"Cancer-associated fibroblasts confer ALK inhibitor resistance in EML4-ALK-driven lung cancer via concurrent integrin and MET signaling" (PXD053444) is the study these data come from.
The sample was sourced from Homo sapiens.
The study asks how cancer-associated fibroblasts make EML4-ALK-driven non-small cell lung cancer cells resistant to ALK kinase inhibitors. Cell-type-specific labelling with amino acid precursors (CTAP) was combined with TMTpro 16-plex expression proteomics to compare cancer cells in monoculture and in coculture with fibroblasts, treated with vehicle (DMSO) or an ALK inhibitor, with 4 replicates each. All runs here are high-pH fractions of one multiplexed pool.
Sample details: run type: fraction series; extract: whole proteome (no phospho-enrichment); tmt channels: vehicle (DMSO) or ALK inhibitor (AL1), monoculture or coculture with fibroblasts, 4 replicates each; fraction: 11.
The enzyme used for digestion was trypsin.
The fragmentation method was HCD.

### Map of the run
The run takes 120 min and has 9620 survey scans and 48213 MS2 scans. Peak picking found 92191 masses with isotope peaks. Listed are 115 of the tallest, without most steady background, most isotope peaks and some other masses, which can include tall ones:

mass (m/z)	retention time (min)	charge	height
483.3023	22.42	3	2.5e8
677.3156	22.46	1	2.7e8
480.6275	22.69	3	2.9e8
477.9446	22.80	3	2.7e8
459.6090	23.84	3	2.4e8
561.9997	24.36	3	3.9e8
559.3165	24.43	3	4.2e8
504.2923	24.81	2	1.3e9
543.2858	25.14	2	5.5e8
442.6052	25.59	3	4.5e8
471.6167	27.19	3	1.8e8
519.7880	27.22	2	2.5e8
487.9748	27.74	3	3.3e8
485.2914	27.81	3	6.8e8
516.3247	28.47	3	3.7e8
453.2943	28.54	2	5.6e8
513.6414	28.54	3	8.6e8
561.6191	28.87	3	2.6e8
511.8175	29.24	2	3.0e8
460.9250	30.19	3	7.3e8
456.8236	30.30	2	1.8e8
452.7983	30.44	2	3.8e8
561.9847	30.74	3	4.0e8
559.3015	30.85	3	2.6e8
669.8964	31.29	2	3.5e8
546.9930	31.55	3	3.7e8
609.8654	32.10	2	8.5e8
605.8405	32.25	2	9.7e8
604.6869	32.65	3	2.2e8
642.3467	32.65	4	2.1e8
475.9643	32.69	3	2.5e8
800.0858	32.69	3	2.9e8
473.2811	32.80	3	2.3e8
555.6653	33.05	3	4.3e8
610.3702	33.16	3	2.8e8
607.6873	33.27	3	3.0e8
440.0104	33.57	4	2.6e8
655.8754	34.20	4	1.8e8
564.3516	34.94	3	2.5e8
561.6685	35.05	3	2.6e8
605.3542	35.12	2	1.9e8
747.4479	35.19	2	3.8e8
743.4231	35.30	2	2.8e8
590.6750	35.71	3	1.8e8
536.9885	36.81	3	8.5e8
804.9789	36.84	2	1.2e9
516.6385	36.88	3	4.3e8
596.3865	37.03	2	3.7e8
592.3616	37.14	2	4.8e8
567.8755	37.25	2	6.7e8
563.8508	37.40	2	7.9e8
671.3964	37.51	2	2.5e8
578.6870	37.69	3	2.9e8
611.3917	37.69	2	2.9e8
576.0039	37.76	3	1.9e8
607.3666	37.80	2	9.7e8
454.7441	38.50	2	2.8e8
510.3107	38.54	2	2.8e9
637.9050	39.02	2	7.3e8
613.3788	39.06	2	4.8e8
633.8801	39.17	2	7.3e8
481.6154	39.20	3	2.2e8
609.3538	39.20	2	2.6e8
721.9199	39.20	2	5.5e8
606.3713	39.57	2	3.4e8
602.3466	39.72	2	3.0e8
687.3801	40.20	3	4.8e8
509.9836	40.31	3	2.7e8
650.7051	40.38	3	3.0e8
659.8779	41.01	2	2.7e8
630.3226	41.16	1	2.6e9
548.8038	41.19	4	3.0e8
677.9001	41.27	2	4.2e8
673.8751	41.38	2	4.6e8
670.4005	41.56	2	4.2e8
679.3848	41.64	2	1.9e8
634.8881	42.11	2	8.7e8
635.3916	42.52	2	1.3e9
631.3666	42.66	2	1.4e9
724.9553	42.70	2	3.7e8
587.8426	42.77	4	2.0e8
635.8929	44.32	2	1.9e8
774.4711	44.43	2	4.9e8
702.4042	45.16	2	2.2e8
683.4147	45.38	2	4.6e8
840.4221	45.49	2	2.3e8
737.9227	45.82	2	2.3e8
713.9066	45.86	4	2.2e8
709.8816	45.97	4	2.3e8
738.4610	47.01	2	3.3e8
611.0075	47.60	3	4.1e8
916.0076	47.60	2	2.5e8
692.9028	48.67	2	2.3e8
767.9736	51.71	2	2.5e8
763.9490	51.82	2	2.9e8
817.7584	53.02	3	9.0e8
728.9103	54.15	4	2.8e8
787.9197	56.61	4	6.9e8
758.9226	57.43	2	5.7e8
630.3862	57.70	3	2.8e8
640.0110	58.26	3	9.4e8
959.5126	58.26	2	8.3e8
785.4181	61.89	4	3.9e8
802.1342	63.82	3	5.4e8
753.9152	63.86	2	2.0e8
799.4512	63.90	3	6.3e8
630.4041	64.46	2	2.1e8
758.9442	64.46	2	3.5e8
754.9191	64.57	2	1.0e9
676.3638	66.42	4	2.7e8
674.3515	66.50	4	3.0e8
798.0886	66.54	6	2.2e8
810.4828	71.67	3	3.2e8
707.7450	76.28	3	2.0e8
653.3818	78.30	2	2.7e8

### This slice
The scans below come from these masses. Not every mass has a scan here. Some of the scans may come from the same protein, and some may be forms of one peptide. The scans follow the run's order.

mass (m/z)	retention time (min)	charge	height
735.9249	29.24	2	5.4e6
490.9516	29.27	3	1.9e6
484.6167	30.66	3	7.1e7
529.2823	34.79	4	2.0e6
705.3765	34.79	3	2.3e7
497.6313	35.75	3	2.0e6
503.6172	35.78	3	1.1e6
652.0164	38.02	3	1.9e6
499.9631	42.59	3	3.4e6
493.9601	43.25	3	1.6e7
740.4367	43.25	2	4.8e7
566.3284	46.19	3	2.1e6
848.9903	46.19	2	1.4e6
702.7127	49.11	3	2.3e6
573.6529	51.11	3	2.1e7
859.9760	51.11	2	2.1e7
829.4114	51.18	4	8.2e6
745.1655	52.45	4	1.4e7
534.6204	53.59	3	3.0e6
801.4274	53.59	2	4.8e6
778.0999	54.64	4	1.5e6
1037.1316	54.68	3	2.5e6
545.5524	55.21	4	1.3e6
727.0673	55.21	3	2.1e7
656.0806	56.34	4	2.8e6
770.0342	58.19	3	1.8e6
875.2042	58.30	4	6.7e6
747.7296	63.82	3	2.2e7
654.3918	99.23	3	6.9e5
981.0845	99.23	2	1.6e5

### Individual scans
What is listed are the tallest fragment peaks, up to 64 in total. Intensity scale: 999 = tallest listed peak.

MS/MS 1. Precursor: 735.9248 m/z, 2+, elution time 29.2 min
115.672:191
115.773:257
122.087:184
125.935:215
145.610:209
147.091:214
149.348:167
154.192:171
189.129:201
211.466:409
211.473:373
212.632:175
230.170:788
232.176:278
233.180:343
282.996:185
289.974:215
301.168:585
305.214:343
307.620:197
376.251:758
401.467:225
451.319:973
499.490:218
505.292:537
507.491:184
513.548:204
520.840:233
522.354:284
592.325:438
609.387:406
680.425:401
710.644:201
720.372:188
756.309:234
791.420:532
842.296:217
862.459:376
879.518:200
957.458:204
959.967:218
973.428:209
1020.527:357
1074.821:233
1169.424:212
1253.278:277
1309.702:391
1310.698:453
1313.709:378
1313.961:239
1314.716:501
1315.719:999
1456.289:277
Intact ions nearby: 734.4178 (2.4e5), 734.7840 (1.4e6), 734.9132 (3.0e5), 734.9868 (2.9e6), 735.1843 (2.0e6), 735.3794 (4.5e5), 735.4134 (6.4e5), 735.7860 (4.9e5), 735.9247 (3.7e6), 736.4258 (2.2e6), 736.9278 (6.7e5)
Shortlist:
1. [+304.2071]-AESAQASAK[+304.2071] 0.99
Peak identities:
ion	m/z
y1+	451.319
b1+	376.251
b2+	505.292
b5+	791.420
b3+	592.325
y3+	609.387
y4+	680.425
b6+	862.459
b8+	1020.527
intact tag	305.214
y2+	522.354
y6+	879.518

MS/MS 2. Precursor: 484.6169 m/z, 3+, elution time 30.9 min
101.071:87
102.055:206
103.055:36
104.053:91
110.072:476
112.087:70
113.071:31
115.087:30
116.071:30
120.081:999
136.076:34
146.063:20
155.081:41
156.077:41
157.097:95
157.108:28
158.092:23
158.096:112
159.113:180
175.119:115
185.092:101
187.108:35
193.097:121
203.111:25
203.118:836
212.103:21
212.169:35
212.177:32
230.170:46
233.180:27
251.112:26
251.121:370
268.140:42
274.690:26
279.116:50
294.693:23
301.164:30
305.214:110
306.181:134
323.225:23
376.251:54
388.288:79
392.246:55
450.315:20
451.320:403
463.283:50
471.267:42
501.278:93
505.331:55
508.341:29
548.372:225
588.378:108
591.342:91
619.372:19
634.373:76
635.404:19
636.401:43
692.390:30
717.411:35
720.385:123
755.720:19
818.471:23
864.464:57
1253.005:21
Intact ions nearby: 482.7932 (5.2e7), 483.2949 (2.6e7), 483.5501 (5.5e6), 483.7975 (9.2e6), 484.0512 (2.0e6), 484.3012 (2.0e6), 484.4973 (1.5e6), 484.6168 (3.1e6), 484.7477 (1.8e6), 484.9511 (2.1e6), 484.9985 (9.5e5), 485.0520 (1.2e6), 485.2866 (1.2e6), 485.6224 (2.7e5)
Shortlist:
1. [+304.2071]-SLETEHK[+304.2071] 0.99
Peak identities:
ion	m/z
imm. H	110.072
y1+	451.320
imm. E	102.055
intact tag	305.214
y2+	588.378
b3+	634.373
b5+	864.464
b2+	505.331
b1+	392.246
y2++	294.693
y4+	818.471

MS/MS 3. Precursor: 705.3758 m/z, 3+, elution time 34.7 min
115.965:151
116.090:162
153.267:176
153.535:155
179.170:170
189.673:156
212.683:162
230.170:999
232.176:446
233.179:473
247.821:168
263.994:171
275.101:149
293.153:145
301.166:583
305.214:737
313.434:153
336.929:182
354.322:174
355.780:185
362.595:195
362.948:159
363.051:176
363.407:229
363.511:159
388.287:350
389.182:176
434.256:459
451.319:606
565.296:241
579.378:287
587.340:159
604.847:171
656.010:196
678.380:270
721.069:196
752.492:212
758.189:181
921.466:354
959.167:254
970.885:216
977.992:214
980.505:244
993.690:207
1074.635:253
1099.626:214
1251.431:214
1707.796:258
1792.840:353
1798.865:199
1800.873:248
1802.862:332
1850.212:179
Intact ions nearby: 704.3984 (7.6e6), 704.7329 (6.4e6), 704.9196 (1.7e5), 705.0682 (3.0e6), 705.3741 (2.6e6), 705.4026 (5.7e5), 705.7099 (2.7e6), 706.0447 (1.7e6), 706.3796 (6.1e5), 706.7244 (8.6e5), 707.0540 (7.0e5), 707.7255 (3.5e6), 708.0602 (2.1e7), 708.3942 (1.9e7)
Shortlist:
1. [+304.2071]-EMLQDRESQNQK[+304.2071] 0.99
Peak identities:
ion	m/z
intact tag	305.214
y1+	451.319
b1+	434.256
b5+	921.466
y2+	579.378
b3+	678.380
b2+	565.296

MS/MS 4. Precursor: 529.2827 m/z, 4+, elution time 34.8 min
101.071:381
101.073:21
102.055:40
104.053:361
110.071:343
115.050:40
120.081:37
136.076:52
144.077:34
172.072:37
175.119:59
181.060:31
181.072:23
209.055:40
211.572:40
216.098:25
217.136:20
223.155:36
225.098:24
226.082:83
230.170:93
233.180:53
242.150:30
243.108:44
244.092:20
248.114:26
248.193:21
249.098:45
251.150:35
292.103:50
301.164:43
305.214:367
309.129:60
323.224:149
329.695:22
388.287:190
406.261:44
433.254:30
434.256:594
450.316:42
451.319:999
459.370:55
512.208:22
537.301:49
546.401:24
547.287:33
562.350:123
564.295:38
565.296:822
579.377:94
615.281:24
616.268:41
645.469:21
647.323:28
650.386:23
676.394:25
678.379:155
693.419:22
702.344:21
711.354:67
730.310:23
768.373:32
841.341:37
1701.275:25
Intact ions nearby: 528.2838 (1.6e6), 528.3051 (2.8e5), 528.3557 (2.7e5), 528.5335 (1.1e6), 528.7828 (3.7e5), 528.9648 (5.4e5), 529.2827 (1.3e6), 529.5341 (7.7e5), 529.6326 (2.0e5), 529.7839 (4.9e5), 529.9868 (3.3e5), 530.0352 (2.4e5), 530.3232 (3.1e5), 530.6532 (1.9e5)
Same neutral mass as scan 3, at another charge and at about the same time. Recurring here: scan 3's b1+, b2+, b3+, y1+ and y2+.
Shortlist:
1. [+304.2071]-EMLQDRESQNQK[+304.2071] 0.99
Peak identities:
ion	m/z
y1+	451.319
b2+	565.296
b1+	434.256
imm. Q	101.071
intact tag	305.214
imm. M	104.053
b3+	678.379
y2-NH3+	562.350
y2+	579.377
b9++	711.354
a2+	537.301
int QN	243.108
a1+	406.261
imm. E	102.055
b2-H2O+	547.287
b10++	768.373
int LQ	242.150
b8++	647.323
int SQ	216.098
y3-NH3+	676.394
a3+	650.386
y3+	693.419
b9-H2O++	702.344
int QD	244.092

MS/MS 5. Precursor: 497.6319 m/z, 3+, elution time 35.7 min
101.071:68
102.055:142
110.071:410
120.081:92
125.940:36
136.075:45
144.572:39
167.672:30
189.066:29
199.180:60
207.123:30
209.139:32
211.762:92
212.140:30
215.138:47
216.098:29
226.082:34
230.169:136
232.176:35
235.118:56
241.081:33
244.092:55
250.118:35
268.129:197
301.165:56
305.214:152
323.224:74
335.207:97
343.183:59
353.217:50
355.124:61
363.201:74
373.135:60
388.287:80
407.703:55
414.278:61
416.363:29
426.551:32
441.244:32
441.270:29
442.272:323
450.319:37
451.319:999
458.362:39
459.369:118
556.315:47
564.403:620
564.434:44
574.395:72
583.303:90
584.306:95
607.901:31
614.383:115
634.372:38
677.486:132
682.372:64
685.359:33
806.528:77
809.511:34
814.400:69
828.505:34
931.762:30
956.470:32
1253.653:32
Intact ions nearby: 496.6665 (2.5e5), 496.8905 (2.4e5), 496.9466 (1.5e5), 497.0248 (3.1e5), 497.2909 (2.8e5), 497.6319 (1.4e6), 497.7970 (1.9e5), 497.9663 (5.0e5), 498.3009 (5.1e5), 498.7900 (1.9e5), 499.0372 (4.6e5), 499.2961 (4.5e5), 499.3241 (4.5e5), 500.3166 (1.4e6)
Shortlist:
1. [+304.2071]-HNEELLK[+304.2071] 0.99
Peak identities:
ion	m/z
y1+	451.319
y2+	564.403
imm. H	110.071
b1+	442.272
intact tag	305.214
imm. E	102.055
y3+	677.486
y4+	806.528
b4+	814.400
int NEE-H2O	355.124
a1+	414.278
int NEE	373.135
b3++	343.183
int NE	244.092
b4++	407.703
b2+	556.315
int NE-H2O	226.082
b3+	685.359
int NE-CO	216.098

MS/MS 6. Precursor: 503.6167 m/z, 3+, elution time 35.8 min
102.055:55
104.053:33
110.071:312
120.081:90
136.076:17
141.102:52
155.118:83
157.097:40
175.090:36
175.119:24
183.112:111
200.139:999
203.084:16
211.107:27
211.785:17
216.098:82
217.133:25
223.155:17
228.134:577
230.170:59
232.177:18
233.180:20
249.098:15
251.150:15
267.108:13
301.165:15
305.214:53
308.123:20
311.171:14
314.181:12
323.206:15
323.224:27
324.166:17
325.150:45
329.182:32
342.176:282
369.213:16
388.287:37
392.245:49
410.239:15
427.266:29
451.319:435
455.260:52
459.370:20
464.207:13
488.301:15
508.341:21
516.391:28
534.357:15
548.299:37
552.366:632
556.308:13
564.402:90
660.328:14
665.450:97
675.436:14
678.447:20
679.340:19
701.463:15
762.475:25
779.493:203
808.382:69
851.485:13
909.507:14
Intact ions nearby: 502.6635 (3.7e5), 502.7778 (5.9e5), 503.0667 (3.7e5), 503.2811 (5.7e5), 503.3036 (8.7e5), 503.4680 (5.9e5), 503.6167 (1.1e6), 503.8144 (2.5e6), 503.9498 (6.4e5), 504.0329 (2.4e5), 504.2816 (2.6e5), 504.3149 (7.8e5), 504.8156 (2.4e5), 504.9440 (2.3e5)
Shortlist:
1. [+304.2071]-ENMEHLK[+304.2071] 0.95
Peak identities:
ion	m/z
y1+	451.319
imm. H	110.071
y2+	564.402
b4+	808.382
imm. E	102.055
intact tag	305.214
b2+	548.299
imm. M	104.053
b3+	679.340
y3+	701.463

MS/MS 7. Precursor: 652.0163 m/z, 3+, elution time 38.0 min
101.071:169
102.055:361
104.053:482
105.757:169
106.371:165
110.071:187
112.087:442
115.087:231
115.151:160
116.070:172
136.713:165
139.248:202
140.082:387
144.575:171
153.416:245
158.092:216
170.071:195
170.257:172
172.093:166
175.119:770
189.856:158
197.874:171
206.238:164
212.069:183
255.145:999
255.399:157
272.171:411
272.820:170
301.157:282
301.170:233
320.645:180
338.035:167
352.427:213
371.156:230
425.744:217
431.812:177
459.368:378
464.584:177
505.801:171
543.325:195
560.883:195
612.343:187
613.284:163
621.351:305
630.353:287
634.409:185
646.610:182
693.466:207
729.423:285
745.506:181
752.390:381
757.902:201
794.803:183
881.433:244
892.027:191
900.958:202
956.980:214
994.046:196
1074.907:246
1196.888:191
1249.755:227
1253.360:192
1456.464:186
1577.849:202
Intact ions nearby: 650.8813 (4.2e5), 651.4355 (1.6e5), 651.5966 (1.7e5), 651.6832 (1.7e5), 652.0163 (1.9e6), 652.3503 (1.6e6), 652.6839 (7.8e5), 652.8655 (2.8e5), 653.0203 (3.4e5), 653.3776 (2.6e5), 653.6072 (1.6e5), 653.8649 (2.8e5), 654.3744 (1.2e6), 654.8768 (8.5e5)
Shortlist:
1. [+304.2071]-STQMESTRVSASLPR 0.99
Peak identities:
ion	m/z
y2-NH3+	255.145
y1+	175.119
imm. M	104.053
imm. R-NH3	112.087
y2+	272.171
b4+	752.390
imm. E	102.055
b3+	621.351
y6+	630.353
y7+	729.423
b5+	881.433
y1-NH3+	158.092
y5+	543.325
y6-H2O+	612.343
imm. Q	101.071

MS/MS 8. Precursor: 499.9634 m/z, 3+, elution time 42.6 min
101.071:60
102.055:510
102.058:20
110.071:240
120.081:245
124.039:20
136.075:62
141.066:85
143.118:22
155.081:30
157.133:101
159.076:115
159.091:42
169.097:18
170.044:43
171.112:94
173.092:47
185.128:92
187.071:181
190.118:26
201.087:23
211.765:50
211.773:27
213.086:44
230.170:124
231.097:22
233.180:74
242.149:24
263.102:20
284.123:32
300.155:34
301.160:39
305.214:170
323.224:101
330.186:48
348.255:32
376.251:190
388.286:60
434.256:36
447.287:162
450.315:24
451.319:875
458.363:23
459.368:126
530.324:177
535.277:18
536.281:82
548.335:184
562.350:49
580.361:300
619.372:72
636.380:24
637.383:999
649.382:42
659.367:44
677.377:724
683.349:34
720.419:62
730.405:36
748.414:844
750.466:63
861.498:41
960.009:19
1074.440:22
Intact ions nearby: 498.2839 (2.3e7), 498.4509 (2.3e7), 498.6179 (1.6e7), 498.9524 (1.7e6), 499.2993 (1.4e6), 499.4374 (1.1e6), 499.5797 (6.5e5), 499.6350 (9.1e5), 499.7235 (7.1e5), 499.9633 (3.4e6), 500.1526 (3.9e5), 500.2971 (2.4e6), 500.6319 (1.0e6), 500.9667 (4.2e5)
Shortlist:
1. [+304.2071]-AATEALGEK[+304.2071] 0.99
Peak identities:
ion	m/z
y3+	637.383
y1+	451.319
b5+	748.414
b4+	677.377
imm. E	102.055
y2+	580.361
b1+	376.251
b3+	548.335
int GE	187.071
b3-H2O+	530.324
intact tag	305.214
b2+	447.287
int GE-CO	159.076
int AL-CO	157.133
int LG	171.112
int AL	185.128
y3-H2O+	619.372
y4+	750.466
a5+	720.419
y2-H2O+	562.350
int AT	173.092
b4-H2O+	659.367
int TE-H2O	213.086
a4+	649.382
b6+	861.498
b5-H2O+	730.405
int LGE	300.155
a1+	348.255
int AT-H2O	155.081
int ALG	242.149
int EA	201.087
int LG-CO	143.118
int TE	231.097

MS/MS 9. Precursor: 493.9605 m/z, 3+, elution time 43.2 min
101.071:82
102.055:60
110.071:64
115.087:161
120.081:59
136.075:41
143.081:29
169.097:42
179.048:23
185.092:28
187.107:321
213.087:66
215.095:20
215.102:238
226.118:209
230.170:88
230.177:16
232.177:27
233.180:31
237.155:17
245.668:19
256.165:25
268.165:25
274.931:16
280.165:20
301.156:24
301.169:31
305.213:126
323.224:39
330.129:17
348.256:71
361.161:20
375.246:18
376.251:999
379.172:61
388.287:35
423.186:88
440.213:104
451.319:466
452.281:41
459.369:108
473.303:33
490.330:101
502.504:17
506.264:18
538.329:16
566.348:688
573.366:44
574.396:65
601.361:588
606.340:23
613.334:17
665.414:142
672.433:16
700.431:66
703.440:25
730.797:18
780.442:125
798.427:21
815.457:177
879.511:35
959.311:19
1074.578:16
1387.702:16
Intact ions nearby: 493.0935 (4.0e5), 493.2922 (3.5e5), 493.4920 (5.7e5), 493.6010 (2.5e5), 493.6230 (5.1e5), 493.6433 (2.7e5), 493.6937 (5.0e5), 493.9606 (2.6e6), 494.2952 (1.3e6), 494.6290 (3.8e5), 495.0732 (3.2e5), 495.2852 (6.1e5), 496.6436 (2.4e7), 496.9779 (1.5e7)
Shortlist:
1. [+304.2071]-APQVDVDK[+304.2071] 0.99
Peak identities:
ion	m/z
b1+	376.251
y2+	566.348
b3+	601.361
y1+	451.319
int VD-CO	187.107
int VD	215.102
int PQ	226.118
b5+	815.457
y3+	665.414
intact tag	305.213
y4+	780.442
int PQVD	440.213
imm. Q	101.071
a1+	348.256
b4+	700.431
a3+	573.366
y5+	879.511
b2+	473.303
b5-NH3+	798.427
int DVD	330.129
a4+	672.433

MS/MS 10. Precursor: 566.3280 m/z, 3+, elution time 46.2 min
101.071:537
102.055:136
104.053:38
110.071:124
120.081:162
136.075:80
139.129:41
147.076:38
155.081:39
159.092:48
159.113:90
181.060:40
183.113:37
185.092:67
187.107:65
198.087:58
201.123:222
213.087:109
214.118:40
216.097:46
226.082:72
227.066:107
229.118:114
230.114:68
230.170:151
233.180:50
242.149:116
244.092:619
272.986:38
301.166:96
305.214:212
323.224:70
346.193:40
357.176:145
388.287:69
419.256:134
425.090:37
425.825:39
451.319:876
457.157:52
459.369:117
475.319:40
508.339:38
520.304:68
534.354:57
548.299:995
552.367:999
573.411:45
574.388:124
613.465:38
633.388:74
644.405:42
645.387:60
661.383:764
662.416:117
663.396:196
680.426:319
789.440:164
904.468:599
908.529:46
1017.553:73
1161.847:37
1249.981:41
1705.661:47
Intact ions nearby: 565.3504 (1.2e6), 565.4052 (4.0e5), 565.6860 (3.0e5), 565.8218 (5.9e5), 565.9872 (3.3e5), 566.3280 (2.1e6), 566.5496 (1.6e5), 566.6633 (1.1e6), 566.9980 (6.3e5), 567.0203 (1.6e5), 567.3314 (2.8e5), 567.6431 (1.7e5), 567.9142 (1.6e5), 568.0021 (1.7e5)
Shortlist:
1. [+304.2071]-NEIQDLQTK[+304.2071] 0.99
Peak identities:
ion	m/z
y2+	552.367
b2+	548.299
y1+	451.319
b3+	661.383
int QD	244.092
b5+	904.468
imm. Q	101.071
y3+	680.426
int DL-CO	201.123
intact tag	305.214
y3-NH3+	663.396
b4+	789.440
int IQD	357.176
imm. E	102.055
b1+	419.256
y3-H2O+	662.416
int IQ	242.149
int DL	229.118
a3+	633.388
b6+	1017.553
a2+	520.304
int QT	230.114
y2-H2O+	534.354
int QD-CO	216.097
y5+	908.529

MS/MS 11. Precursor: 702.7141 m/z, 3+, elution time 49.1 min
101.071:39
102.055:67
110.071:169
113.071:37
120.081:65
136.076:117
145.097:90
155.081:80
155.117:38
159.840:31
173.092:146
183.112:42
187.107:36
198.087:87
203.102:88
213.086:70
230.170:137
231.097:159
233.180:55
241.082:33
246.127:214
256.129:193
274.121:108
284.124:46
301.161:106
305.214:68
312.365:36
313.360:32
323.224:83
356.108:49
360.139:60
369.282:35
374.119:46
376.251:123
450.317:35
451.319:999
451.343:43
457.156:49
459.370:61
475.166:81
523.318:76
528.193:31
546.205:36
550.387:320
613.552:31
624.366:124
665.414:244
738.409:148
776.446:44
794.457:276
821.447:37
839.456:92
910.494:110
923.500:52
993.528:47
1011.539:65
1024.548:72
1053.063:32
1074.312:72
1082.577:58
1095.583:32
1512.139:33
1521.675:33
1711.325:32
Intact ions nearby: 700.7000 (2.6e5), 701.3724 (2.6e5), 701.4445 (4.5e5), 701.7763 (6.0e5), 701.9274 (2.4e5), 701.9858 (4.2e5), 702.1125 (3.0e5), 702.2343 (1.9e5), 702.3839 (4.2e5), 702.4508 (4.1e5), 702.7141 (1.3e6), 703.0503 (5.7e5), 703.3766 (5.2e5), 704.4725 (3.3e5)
Shortlist:
1. [+304.2071]-AFTNTATATEEDVK[+304.2071] 0.99
Peak identities:
ion	m/z
y1+	451.319
y2+	550.387
y4+	794.457
y3+	665.414
int TE	231.097
b4+	738.409
int TA	173.092
b3+	624.366
b1+	376.251
b6+	910.494
b5+	839.456
int TA-CO	145.097
int TE-CO	203.102
int TEED	475.166
int TA-H2O	155.081
b2+	523.318
y6+	1024.548
int TE-H2O	213.086
intact tag	305.214
imm. E	102.055
b7+	1011.539
imm. F	120.081
int TEE	360.139
b8+	1082.577
y5+	923.500
int EED-H2O	356.108
b7-H2O+	993.528
int EED	374.119
y4-H2O+	776.446
b5-H2O+	821.447
y7+	1095.583

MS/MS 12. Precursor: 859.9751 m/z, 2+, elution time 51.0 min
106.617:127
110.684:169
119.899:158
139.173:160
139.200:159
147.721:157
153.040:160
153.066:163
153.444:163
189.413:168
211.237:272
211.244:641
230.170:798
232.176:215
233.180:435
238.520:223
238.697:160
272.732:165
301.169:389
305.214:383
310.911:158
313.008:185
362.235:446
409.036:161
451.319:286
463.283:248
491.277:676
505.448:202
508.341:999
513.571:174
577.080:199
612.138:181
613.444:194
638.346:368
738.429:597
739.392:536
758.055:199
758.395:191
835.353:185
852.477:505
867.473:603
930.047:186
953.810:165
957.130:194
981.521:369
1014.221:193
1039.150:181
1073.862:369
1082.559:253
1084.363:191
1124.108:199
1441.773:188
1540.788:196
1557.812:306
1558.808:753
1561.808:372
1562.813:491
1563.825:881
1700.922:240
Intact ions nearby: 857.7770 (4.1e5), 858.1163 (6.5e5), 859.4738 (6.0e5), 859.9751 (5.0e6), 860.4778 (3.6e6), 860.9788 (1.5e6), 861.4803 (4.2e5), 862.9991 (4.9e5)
Shortlist:
1. [+304.2071]-GEFTIETEGK[+304.2071] 0.99
Peak identities:
ion	m/z
y2+	508.341
b2+	491.277
y5+	867.473
y4+	738.429
b4+	739.392
b5+	852.477
b1+	362.235
intact tag	305.214
b6+	981.521
b3+	638.346
y1+	451.319
b7+	1082.559
a2+	463.283

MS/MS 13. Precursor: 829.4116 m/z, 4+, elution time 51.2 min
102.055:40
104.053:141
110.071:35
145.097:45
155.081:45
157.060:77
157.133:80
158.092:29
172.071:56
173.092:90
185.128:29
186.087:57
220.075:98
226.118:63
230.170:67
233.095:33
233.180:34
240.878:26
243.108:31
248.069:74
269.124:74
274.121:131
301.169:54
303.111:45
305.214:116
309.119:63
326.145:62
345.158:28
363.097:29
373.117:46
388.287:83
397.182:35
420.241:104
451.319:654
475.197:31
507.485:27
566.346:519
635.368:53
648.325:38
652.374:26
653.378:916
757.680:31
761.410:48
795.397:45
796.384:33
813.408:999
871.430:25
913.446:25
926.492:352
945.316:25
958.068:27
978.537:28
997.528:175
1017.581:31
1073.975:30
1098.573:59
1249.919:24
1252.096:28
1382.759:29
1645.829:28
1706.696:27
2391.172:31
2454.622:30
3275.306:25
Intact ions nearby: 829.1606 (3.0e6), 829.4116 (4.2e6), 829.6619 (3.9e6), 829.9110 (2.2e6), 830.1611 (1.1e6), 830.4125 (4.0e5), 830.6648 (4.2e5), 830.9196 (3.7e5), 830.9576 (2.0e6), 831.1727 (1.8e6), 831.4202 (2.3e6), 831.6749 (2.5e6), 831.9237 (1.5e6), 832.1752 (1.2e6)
Shortlist:
1. [+304.2071]-DNNLVRHLDAC[+57.0215]ETMGNATAIC[+57.0215]SDK[+304.2071] picked at isotope +1 0.90
Peak identities:
ion	m/z
y4+	813.408
y3+	653.378
y1+	451.319
y2+	566.346
y5+	926.492
y6+	997.528
imm. M	104.053
int IC[+57.0215]	274.121
intact tag	305.214
b1+	420.241
int C[+57.0215]S-CO	220.075
int AT	173.092
int AI-CO	157.133
int C[+57.0215]S	248.069
y7+	1098.573
int NA	186.087
int GN	172.071
y3-H2O+	635.368
b4+	761.410
int AT-CO	145.097
y4-H2O+	795.397
int AT-H2O	155.081
int MGN	303.111
imm. E	102.055
b3+	648.325
imm. H	110.071
int TM	233.095
y4-NH3+	796.384
int GNA	243.108
int C[+57.0215]SD	363.097
int NA-CO	158.092
int AI	185.128
int AIC[+57.0215]	345.158
b13-NH3++	913.446
b12++	871.430

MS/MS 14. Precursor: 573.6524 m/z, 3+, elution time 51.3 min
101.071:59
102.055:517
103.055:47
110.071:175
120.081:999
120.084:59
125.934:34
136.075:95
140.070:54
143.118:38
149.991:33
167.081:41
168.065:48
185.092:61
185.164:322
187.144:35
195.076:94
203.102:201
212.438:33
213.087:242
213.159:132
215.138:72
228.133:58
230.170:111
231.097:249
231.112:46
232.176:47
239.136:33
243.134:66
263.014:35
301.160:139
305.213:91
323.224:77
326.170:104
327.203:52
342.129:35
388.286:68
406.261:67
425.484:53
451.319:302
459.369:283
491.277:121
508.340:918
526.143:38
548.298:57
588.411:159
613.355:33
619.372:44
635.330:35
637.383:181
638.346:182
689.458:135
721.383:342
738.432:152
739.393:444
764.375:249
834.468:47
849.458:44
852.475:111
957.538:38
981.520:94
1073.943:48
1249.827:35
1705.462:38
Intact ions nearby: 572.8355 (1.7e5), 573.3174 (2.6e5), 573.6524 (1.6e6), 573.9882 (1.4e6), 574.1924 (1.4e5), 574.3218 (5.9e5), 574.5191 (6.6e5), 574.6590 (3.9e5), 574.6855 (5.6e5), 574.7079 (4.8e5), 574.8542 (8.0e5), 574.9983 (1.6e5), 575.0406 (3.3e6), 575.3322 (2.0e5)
Same neutral mass as scan 12, in a different charge state and at about the same time. Shared peaks include that scan's b2+, b3+, b4+, b5+, b6+, y1+, y2+ and y4+.
Shortlist:
1. [+304.2071]-GEFTIETEGK[+304.2071] 0.99
Peak identities:
ion	m/z
imm. F	120.081
y2+	508.340
imm. E	102.055
b4+	739.393
b4-H2O+	721.383
y1+	451.319
int ET	231.097
int ET-H2O	213.087
int ET-CO	203.102
b3+	638.346
y3+	637.383
y4+	738.432
b2+	491.277
b5+	852.475
b6+	981.520
intact tag	305.213
int TI	215.138
int IE	243.134
b5-H2O+	834.468
y3-H2O+	619.372
y5-H2O+	849.458
int TI-CO	187.144

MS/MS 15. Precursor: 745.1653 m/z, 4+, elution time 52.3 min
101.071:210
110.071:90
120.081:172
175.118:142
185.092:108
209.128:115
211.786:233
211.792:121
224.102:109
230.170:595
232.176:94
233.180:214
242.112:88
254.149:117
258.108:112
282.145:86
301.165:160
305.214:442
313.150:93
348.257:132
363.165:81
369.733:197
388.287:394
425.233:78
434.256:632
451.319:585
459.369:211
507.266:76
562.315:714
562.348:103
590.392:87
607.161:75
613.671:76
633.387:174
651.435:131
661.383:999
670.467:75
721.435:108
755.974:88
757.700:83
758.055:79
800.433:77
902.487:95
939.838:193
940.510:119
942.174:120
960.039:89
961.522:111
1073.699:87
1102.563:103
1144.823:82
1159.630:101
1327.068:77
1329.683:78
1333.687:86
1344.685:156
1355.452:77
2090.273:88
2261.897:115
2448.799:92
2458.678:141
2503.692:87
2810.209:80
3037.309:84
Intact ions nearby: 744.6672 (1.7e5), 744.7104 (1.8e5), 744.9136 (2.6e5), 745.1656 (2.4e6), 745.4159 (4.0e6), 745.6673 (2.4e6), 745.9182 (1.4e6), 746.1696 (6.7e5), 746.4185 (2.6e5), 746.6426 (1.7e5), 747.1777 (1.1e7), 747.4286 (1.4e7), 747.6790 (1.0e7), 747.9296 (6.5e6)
Shortlist:
1. [+304.2071]-EQVPSGAELERQQILQEMRK[+304.2071] 0.90
Peak identities:
ion	m/z
b3+	661.383
b2+	562.315
b1+	434.256
y1+	451.319
intact tag	305.214
imm. Q	101.071
y3++	369.733
a3+	633.387
b10+	1344.685
int GAE	258.108
int PSG-H2O	224.102
y3-NH3+	721.435
b8+	1102.563
b6+	902.487
int PSGA	313.150
int PSG	242.112
y2-NH3+	590.392

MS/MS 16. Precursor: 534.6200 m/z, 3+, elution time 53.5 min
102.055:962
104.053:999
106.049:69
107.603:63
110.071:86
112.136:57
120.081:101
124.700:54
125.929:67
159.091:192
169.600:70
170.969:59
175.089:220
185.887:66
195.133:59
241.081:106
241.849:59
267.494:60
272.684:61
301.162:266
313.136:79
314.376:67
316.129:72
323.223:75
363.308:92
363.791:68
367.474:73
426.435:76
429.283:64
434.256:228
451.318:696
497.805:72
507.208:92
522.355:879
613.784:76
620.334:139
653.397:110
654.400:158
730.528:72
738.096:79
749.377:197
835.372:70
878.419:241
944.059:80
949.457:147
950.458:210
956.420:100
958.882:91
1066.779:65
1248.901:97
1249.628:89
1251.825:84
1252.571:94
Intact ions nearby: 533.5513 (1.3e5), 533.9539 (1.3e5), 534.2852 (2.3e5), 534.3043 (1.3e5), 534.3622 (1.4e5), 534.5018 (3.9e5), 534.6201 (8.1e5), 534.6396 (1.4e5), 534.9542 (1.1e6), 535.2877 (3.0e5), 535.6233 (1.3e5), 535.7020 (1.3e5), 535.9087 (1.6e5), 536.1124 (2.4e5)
Shortlist:
1. [+304.2071]-EWEEAMAK[+304.2071] 0.99
Peak identities:
ion	m/z
imm. M	104.053
imm. E	102.055
y2+	522.355
y1+	451.318
b4+	878.419
b1+	434.256
b3+	749.377
imm. W	159.091
b5+	949.457
b2+	620.334
y3+	653.397
int WE	316.129

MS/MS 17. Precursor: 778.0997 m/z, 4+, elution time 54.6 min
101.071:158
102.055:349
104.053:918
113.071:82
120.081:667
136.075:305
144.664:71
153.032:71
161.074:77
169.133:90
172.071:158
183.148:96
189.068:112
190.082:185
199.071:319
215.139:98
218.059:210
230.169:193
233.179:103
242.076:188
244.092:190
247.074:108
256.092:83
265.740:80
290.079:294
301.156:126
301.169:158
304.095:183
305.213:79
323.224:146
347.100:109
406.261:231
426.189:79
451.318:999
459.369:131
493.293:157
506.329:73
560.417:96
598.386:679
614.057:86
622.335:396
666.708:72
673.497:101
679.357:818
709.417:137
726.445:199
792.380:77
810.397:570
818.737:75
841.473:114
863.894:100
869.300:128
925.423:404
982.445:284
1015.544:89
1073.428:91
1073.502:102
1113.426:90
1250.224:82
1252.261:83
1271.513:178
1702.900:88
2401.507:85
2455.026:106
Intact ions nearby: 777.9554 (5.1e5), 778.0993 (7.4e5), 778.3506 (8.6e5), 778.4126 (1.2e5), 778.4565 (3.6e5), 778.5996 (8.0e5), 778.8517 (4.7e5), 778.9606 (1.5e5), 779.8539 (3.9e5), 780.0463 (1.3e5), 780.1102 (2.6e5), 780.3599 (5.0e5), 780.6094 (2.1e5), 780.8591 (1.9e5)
Shortlist:
1. [+304.2071]-TSEGMDGC[+57.0215]ELMC[+57.0215]C[+57.0215]GRGYDQFK[+304.2071] 0.99
Peak identities:
ion	m/z
y1+	451.318
imm. M	104.053
b4+	679.357
y2+	598.386
imm. F	120.081
b5+	810.397
b6+	925.423
b3+	622.335
imm. E	102.055
imm. Y	136.075
int C[+57.0215]E	290.079
b7+	982.445
b1+	406.261
int GC[+57.0215]	218.059
y3+	726.445
int DQ	244.092
int GMD	304.095
b9+	1271.513
imm. Q	101.071
b2+	493.293
y3-NH3+	709.417
y4+	841.473
int GM	189.068
int GC[+57.0215]E	347.100
int MD	247.074
intact tag	305.213
int GM-CO	161.074
b5-H2O+	792.380

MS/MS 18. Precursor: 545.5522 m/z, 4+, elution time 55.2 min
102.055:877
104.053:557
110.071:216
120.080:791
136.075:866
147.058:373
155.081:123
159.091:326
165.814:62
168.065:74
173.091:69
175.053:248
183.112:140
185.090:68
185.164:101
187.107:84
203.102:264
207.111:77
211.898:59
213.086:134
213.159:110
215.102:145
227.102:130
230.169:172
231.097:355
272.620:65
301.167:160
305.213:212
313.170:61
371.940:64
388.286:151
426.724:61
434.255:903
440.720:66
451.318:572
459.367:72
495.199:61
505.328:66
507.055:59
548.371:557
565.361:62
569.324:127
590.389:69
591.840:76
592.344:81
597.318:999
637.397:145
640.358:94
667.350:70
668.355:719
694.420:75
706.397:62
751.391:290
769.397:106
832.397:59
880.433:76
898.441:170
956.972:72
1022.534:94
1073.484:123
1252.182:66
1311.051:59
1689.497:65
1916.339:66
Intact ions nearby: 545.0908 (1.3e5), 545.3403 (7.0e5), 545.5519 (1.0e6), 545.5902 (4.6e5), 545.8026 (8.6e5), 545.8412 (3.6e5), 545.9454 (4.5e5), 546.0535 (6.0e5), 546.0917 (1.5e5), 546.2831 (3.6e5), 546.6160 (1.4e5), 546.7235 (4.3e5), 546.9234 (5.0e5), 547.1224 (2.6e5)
Shortlist:
1. [+304.2071]-EYATEVDVDFVRK[+304.2071] 0.99
Peak identities:
ion	m/z
b2+	597.318
b1+	434.255
imm. E	102.055
imm. Y	136.075
imm. F	120.080
b3+	668.355
y1+	451.318
int TE	231.097
b4-H2O+	751.391
int TE-CO	203.102
intact tag	305.213
b5+	898.441
int VD	215.102
int TE-H2O	213.086
a2+	569.324
int AT-H2O	155.081
b4+	769.397
a3+	640.358
int VD-CO	187.107
y7++ M+1	592.344
b5-H2O+	880.433
y7++	591.840
int AT	173.091
y2-NH3+	590.389

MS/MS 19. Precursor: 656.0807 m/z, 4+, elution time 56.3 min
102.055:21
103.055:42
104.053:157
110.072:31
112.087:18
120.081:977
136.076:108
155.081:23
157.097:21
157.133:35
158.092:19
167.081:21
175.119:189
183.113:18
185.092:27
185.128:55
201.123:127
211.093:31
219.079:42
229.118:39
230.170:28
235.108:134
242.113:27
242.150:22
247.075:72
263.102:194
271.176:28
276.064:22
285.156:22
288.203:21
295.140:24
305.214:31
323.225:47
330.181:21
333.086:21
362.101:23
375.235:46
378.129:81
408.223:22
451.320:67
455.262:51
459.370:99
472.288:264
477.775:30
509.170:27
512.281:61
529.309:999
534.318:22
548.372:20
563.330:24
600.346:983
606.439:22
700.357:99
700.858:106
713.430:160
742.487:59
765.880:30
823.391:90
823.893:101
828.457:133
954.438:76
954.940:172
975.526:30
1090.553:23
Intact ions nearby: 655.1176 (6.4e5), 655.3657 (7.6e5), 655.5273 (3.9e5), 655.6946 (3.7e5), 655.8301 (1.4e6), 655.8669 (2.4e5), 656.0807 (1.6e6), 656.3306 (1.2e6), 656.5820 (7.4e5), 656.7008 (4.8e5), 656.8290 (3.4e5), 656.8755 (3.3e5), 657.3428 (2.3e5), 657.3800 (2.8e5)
Shortlist:
1. [+304.2071]-REHINLGC[+57.0215]DMDFDIAGPSIR picked at isotope +1 0.99
Peak identities:
ion	m/z
y5+	529.309
y6+	600.346
imm. F	120.081
y4+	472.288
int DF	263.102
y1+	175.119
b13++ M+1	954.940
y7+	713.430
imm. M	104.053
int DF-CO	235.108
y8+	828.457
int SI	201.123
b9++ M+1	700.858
b11++ M+1	823.893
b9++	700.357
b11++	823.391
int DFD	378.129
b13++	954.438
int DM	247.075
y5-NH3+	512.281
int IA	185.128
y4-NH3+	455.262
y3+	375.235
int DM-CO	219.079
int DI	229.118
int IA-CO	157.133
intact tag	305.214
imm. H	110.072
y9+	975.526
b10++	765.880
b5++	477.775
y2-NH3+	271.176
int GPS	242.113
int PS	185.092
int DMDF	509.170
int DMD	362.101
int GP	155.081
y10+	1090.553
int IAG	242.150
int C[+57.0215]D	276.064
int NLG	285.156
b6++	534.318
y2+	288.203
imm. E	102.055
int PS-CO	157.097
int PS-H2O	167.081
int GC[+57.0215]D	333.086
y1-NH3+	158.092
int SI-H2O	183.113
imm. R-NH3	112.087

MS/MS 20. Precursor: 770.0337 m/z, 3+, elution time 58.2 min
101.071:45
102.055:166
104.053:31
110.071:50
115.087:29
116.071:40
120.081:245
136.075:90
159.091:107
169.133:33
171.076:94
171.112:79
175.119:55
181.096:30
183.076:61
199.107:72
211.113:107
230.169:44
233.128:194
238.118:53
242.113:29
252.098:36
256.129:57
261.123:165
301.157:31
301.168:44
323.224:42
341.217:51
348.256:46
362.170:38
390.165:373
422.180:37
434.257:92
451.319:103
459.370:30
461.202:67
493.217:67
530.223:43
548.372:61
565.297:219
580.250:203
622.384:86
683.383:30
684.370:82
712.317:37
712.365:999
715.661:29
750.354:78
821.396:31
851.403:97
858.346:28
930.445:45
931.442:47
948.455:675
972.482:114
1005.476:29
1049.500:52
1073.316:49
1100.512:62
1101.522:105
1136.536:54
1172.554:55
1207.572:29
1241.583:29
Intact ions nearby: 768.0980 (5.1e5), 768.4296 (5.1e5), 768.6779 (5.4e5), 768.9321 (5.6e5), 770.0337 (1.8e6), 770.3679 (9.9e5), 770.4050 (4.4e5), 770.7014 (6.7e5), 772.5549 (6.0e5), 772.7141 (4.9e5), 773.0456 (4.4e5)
Shortlist:
1. [+304.2071]-EMFPYEASTPTGISASC[+57.0215]R 0.99
Peak identities:
ion	m/z
b3+	712.365
y9+	948.455
int PYE	390.165
imm. F	120.081
b2+	565.297
y5+	580.250
int PY-CO	233.128
imm. E	102.055
int PY	261.123
b5+	972.482
b6+	1101.522
y8+	851.403
b1+	434.257
imm. Y	136.075
a3+	684.370
int GI	171.112
y7+	750.354
int TP	199.107
int PYEA	461.202
y4+	493.217
int PTG	256.129
y1+	175.119
b7+	1172.554
y11+	1136.536
int PTG-H2O	238.118
y10+	1049.500
y9-H2O+ M+1	931.442
y9-H2O+	930.445
y3+	422.180
imm. M	104.053
int TP-H2O	181.096
y12+	1207.572
b8-H2O+	1241.583

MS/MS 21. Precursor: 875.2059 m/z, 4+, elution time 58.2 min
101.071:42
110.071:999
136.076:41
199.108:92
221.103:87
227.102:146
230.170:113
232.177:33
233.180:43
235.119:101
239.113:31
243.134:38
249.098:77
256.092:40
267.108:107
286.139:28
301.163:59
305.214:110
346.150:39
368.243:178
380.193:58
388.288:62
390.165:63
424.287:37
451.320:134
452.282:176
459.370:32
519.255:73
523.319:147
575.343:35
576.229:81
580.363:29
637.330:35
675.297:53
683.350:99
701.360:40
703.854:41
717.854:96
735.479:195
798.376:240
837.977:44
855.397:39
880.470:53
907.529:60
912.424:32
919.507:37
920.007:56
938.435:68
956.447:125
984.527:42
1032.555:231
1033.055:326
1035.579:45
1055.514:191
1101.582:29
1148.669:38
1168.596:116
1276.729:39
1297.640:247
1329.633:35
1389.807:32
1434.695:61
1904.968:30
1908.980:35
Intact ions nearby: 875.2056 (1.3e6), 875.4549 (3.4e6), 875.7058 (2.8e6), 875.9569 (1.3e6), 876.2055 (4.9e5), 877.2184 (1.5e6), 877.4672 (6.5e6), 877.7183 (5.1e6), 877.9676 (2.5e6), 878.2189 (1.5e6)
Shortlist:
1. [+304.2071]-FAC[+57.0215]N[+0.9840]GTVIEHPEYGEVIQLQGDQRK[+304.2071] 0.99
Peak identities:
ion	m/z
imm. H	110.071
y15++ M+1	1033.055
b9+	1297.640
b4+	798.376
y15++	1032.555
y3+	735.479
b7+	1055.514
y3++	368.243
b1+	452.282
b2+	523.319
int PE	227.102
y1+	451.320
b6+	956.447
b8+	1168.596
intact tag	305.214
int EH	267.108
int HP	235.119
b3+	683.350
b10++	717.854
int PE-CO	199.108
int PEYGE	576.229
int EH-H2O	249.098
b6-H2O+	938.435
int PEY	390.165
b10+	1434.695
y5+	907.529
int IEH	380.193
y13++ M+1	920.007
int PEYGEV	675.297
y6+	1035.579
y12++	837.977
imm. Q	101.071
imm. Y	136.076
y8+	1276.729
b5+	855.397
int IE	243.134
y7+	1148.669
a1+	424.287
y13++	919.507
b13++	912.424
y9+	1389.807
int EH-CO	239.113
int GEV	286.139

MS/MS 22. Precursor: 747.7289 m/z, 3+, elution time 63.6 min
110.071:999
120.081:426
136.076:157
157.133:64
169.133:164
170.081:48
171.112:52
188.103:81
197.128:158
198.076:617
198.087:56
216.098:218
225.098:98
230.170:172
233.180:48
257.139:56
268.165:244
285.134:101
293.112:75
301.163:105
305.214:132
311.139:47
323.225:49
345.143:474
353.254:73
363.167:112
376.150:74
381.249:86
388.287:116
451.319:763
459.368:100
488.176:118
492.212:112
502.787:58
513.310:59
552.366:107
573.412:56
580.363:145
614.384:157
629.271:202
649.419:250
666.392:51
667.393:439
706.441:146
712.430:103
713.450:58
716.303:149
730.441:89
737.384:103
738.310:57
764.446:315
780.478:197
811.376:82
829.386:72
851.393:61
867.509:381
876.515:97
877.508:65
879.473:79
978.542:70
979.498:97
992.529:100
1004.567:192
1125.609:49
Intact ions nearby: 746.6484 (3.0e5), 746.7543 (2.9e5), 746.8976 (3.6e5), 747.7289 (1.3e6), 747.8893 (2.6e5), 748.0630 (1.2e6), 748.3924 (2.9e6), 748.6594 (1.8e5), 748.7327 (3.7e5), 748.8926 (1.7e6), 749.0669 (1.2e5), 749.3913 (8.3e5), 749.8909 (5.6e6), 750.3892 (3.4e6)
Shortlist:
1. [+304.2071]-TMAEIEHFVDPSEK[+304.2071] 0.99
Peak identities:
ion	m/z
imm. H	110.071
y1+	451.319
y3+	667.393
imm. F	120.081
y4+	764.446
y2+	580.363
intact tag	305.214
b4+	737.384
b6+	979.498
y5+	879.473
y6+	978.542
y7+	1125.609

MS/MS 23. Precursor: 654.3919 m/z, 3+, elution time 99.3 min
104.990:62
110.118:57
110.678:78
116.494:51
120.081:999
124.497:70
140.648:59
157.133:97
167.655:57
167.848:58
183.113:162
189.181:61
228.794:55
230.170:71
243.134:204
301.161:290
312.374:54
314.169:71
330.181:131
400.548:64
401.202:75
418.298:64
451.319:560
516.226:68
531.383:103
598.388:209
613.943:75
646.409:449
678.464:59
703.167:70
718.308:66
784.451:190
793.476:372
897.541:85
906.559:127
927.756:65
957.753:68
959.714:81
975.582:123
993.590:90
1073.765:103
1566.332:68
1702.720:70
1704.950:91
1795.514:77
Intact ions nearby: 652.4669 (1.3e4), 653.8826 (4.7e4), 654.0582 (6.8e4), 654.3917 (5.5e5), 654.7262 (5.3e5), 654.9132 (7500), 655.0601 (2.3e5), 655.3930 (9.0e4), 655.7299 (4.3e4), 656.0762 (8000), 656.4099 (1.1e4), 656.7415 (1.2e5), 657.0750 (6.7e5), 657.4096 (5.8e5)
Shortlist:
1. [+304.2071]-IIDFLSALEGFK[+304.2071] 0.99
Peak identities:
ion	m/z
imm. F	120.081
y1+	451.319
b3+	646.409
b4+	793.476
y2+	598.388
int LE	243.134
y4+	784.451
b5+	906.559
b6-H2O+	975.582
b2+	531.383
b6+	993.590
y5+	897.541
int SALE	401.202
int ALE	314.169
b1+	418.298

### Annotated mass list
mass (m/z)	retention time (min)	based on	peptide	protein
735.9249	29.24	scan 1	[+304.2071]-AESAQASAK[+304.2071]	GBP1 (or a close relative)
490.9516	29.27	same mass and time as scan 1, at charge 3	[+304.2071]-AESAQASAK[+304.2071]	GBP1 (or a close relative)
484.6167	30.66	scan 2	[+304.2071]-SLETEHK[+304.2071]	RPN1
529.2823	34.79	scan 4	[+304.2071]-EMLQDRESQNQK[+304.2071]	LMO7
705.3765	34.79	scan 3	[+304.2071]-EMLQDRESQNQK[+304.2071]	LMO7
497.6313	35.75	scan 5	[+304.2071]-HNEELLK[+304.2071]	SMC6
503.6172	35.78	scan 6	[+304.2071]-ENMEHLK[+304.2071]	SMC6
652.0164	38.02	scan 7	[+304.2071]-STQMESTRVSASLPR	LMO7
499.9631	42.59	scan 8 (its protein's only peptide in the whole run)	[+304.2071]-AATEALGEK[+304.2071]	MPRIP (rests on one peptide)
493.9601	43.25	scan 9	[+304.2071]-APQVDVDK[+304.2071]	GARS1
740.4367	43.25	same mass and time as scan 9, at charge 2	[+304.2071]-APQVDVDK[+304.2071]	GARS1
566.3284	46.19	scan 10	[+304.2071]-NEIQDLQTK[+304.2071]	GBP1
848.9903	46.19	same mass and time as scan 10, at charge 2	[+304.2071]-NEIQDLQTK[+304.2071]	GBP1
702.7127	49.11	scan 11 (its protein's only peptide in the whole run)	[+304.2071]-AFTNTATATEEDVK[+304.2071]	SAMD9 (rests on one peptide)
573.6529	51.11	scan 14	[+304.2071]-GEFTIETEGK[+304.2071]	GARS1
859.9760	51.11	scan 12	[+304.2071]-GEFTIETEGK[+304.2071]	GARS1
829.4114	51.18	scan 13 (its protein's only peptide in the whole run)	[+304.2071]-DNNLVRHLDAC[+57.0215]ETMGNATAIC[+57.0215]SDK[+304.2071] picked at isotope +1	ATP2B1 (or a close relative) (rests on one peptide)
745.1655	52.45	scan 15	[+304.2071]-EQVPSGAELERQQILQEMRK[+304.2071]	LMO7
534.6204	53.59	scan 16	[+304.2071]-EWEEAMAK[+304.2071]	LMO7
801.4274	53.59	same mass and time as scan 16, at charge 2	[+304.2071]-EWEEAMAK[+304.2071]	LMO7
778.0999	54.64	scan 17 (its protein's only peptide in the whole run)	[+304.2071]-TSEGMDGC[+57.0215]ELMC[+57.0215]C[+57.0215]GRGYDQFK[+304.2071]	WNT5A (rests on one peptide)
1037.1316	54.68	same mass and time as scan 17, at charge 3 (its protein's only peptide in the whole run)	[+304.2071]-TSEGMDGC[+57.0215]ELMC[+57.0215]C[+57.0215]GRGYDQFK[+304.2071]	WNT5A (rests on one peptide)
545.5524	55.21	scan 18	[+304.2071]-EYATEVDVDFVRK[+304.2071]	AP1B1 (or a close relative)
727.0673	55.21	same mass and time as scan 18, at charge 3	[+304.2071]-EYATEVDVDFVRK[+304.2071]	AP1B1 (or a close relative)
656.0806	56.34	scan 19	[+304.2071]-REHINLGC[+57.0215]DMDFDIAGPSIR picked at isotope +1	VDAC1
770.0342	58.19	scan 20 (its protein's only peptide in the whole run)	[+304.2071]-EMFPYEASTPTGISASC[+57.0215]R	TMPO (rests on one peptide)
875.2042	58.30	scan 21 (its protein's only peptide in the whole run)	[+304.2071]-FAC[+57.0215]N[+0.9840]GTVIEHPEYGEVIQLQGDQRK[+304.2071]	EIF1 (or a close relative) (rests on one peptide)
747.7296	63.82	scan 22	[+304.2071]-TMAEIEHFVDPSEK[+304.2071]	GARS1
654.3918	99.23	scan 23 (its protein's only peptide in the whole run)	[+304.2071]-IIDFLSALEGFK[+304.2071]	MSH6 (rests on one peptide)
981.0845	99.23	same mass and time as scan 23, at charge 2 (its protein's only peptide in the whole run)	[+304.2071]-IIDFLSALEGFK[+304.2071]	MSH6 (rests on one peptide)

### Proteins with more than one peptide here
- Scans 1 and 10: 2 peptides of Guanylate-binding protein 1 (GBP1, P32455). These scans cover residues 496-504 and 574-582 of its 592 residues. 1 of the peptides could also come from a close relative.
- Scans 3, 4, 7, 15 and 16: 4 peptides of LIM domain only protein 7 (LMO7, Q8WWI1). These scans cover residues 783-794, 884-898, 1103-1110 and 1457-1476 of its 1683 residues.
- Scans 5 and 6: 2 peptides of Structural maintenance of chromosomes protein 6 (SMC6, Q96SB8). These scans cover residues 698-704 and 764-770 of its 1091 residues.
- Scans 9, 12, 14 and 22: 3 peptides of Glycine--tRNA ligase (GARS1, P41250). These scans cover residues 86-93, 347-360 and 538-547 of its 739 residues.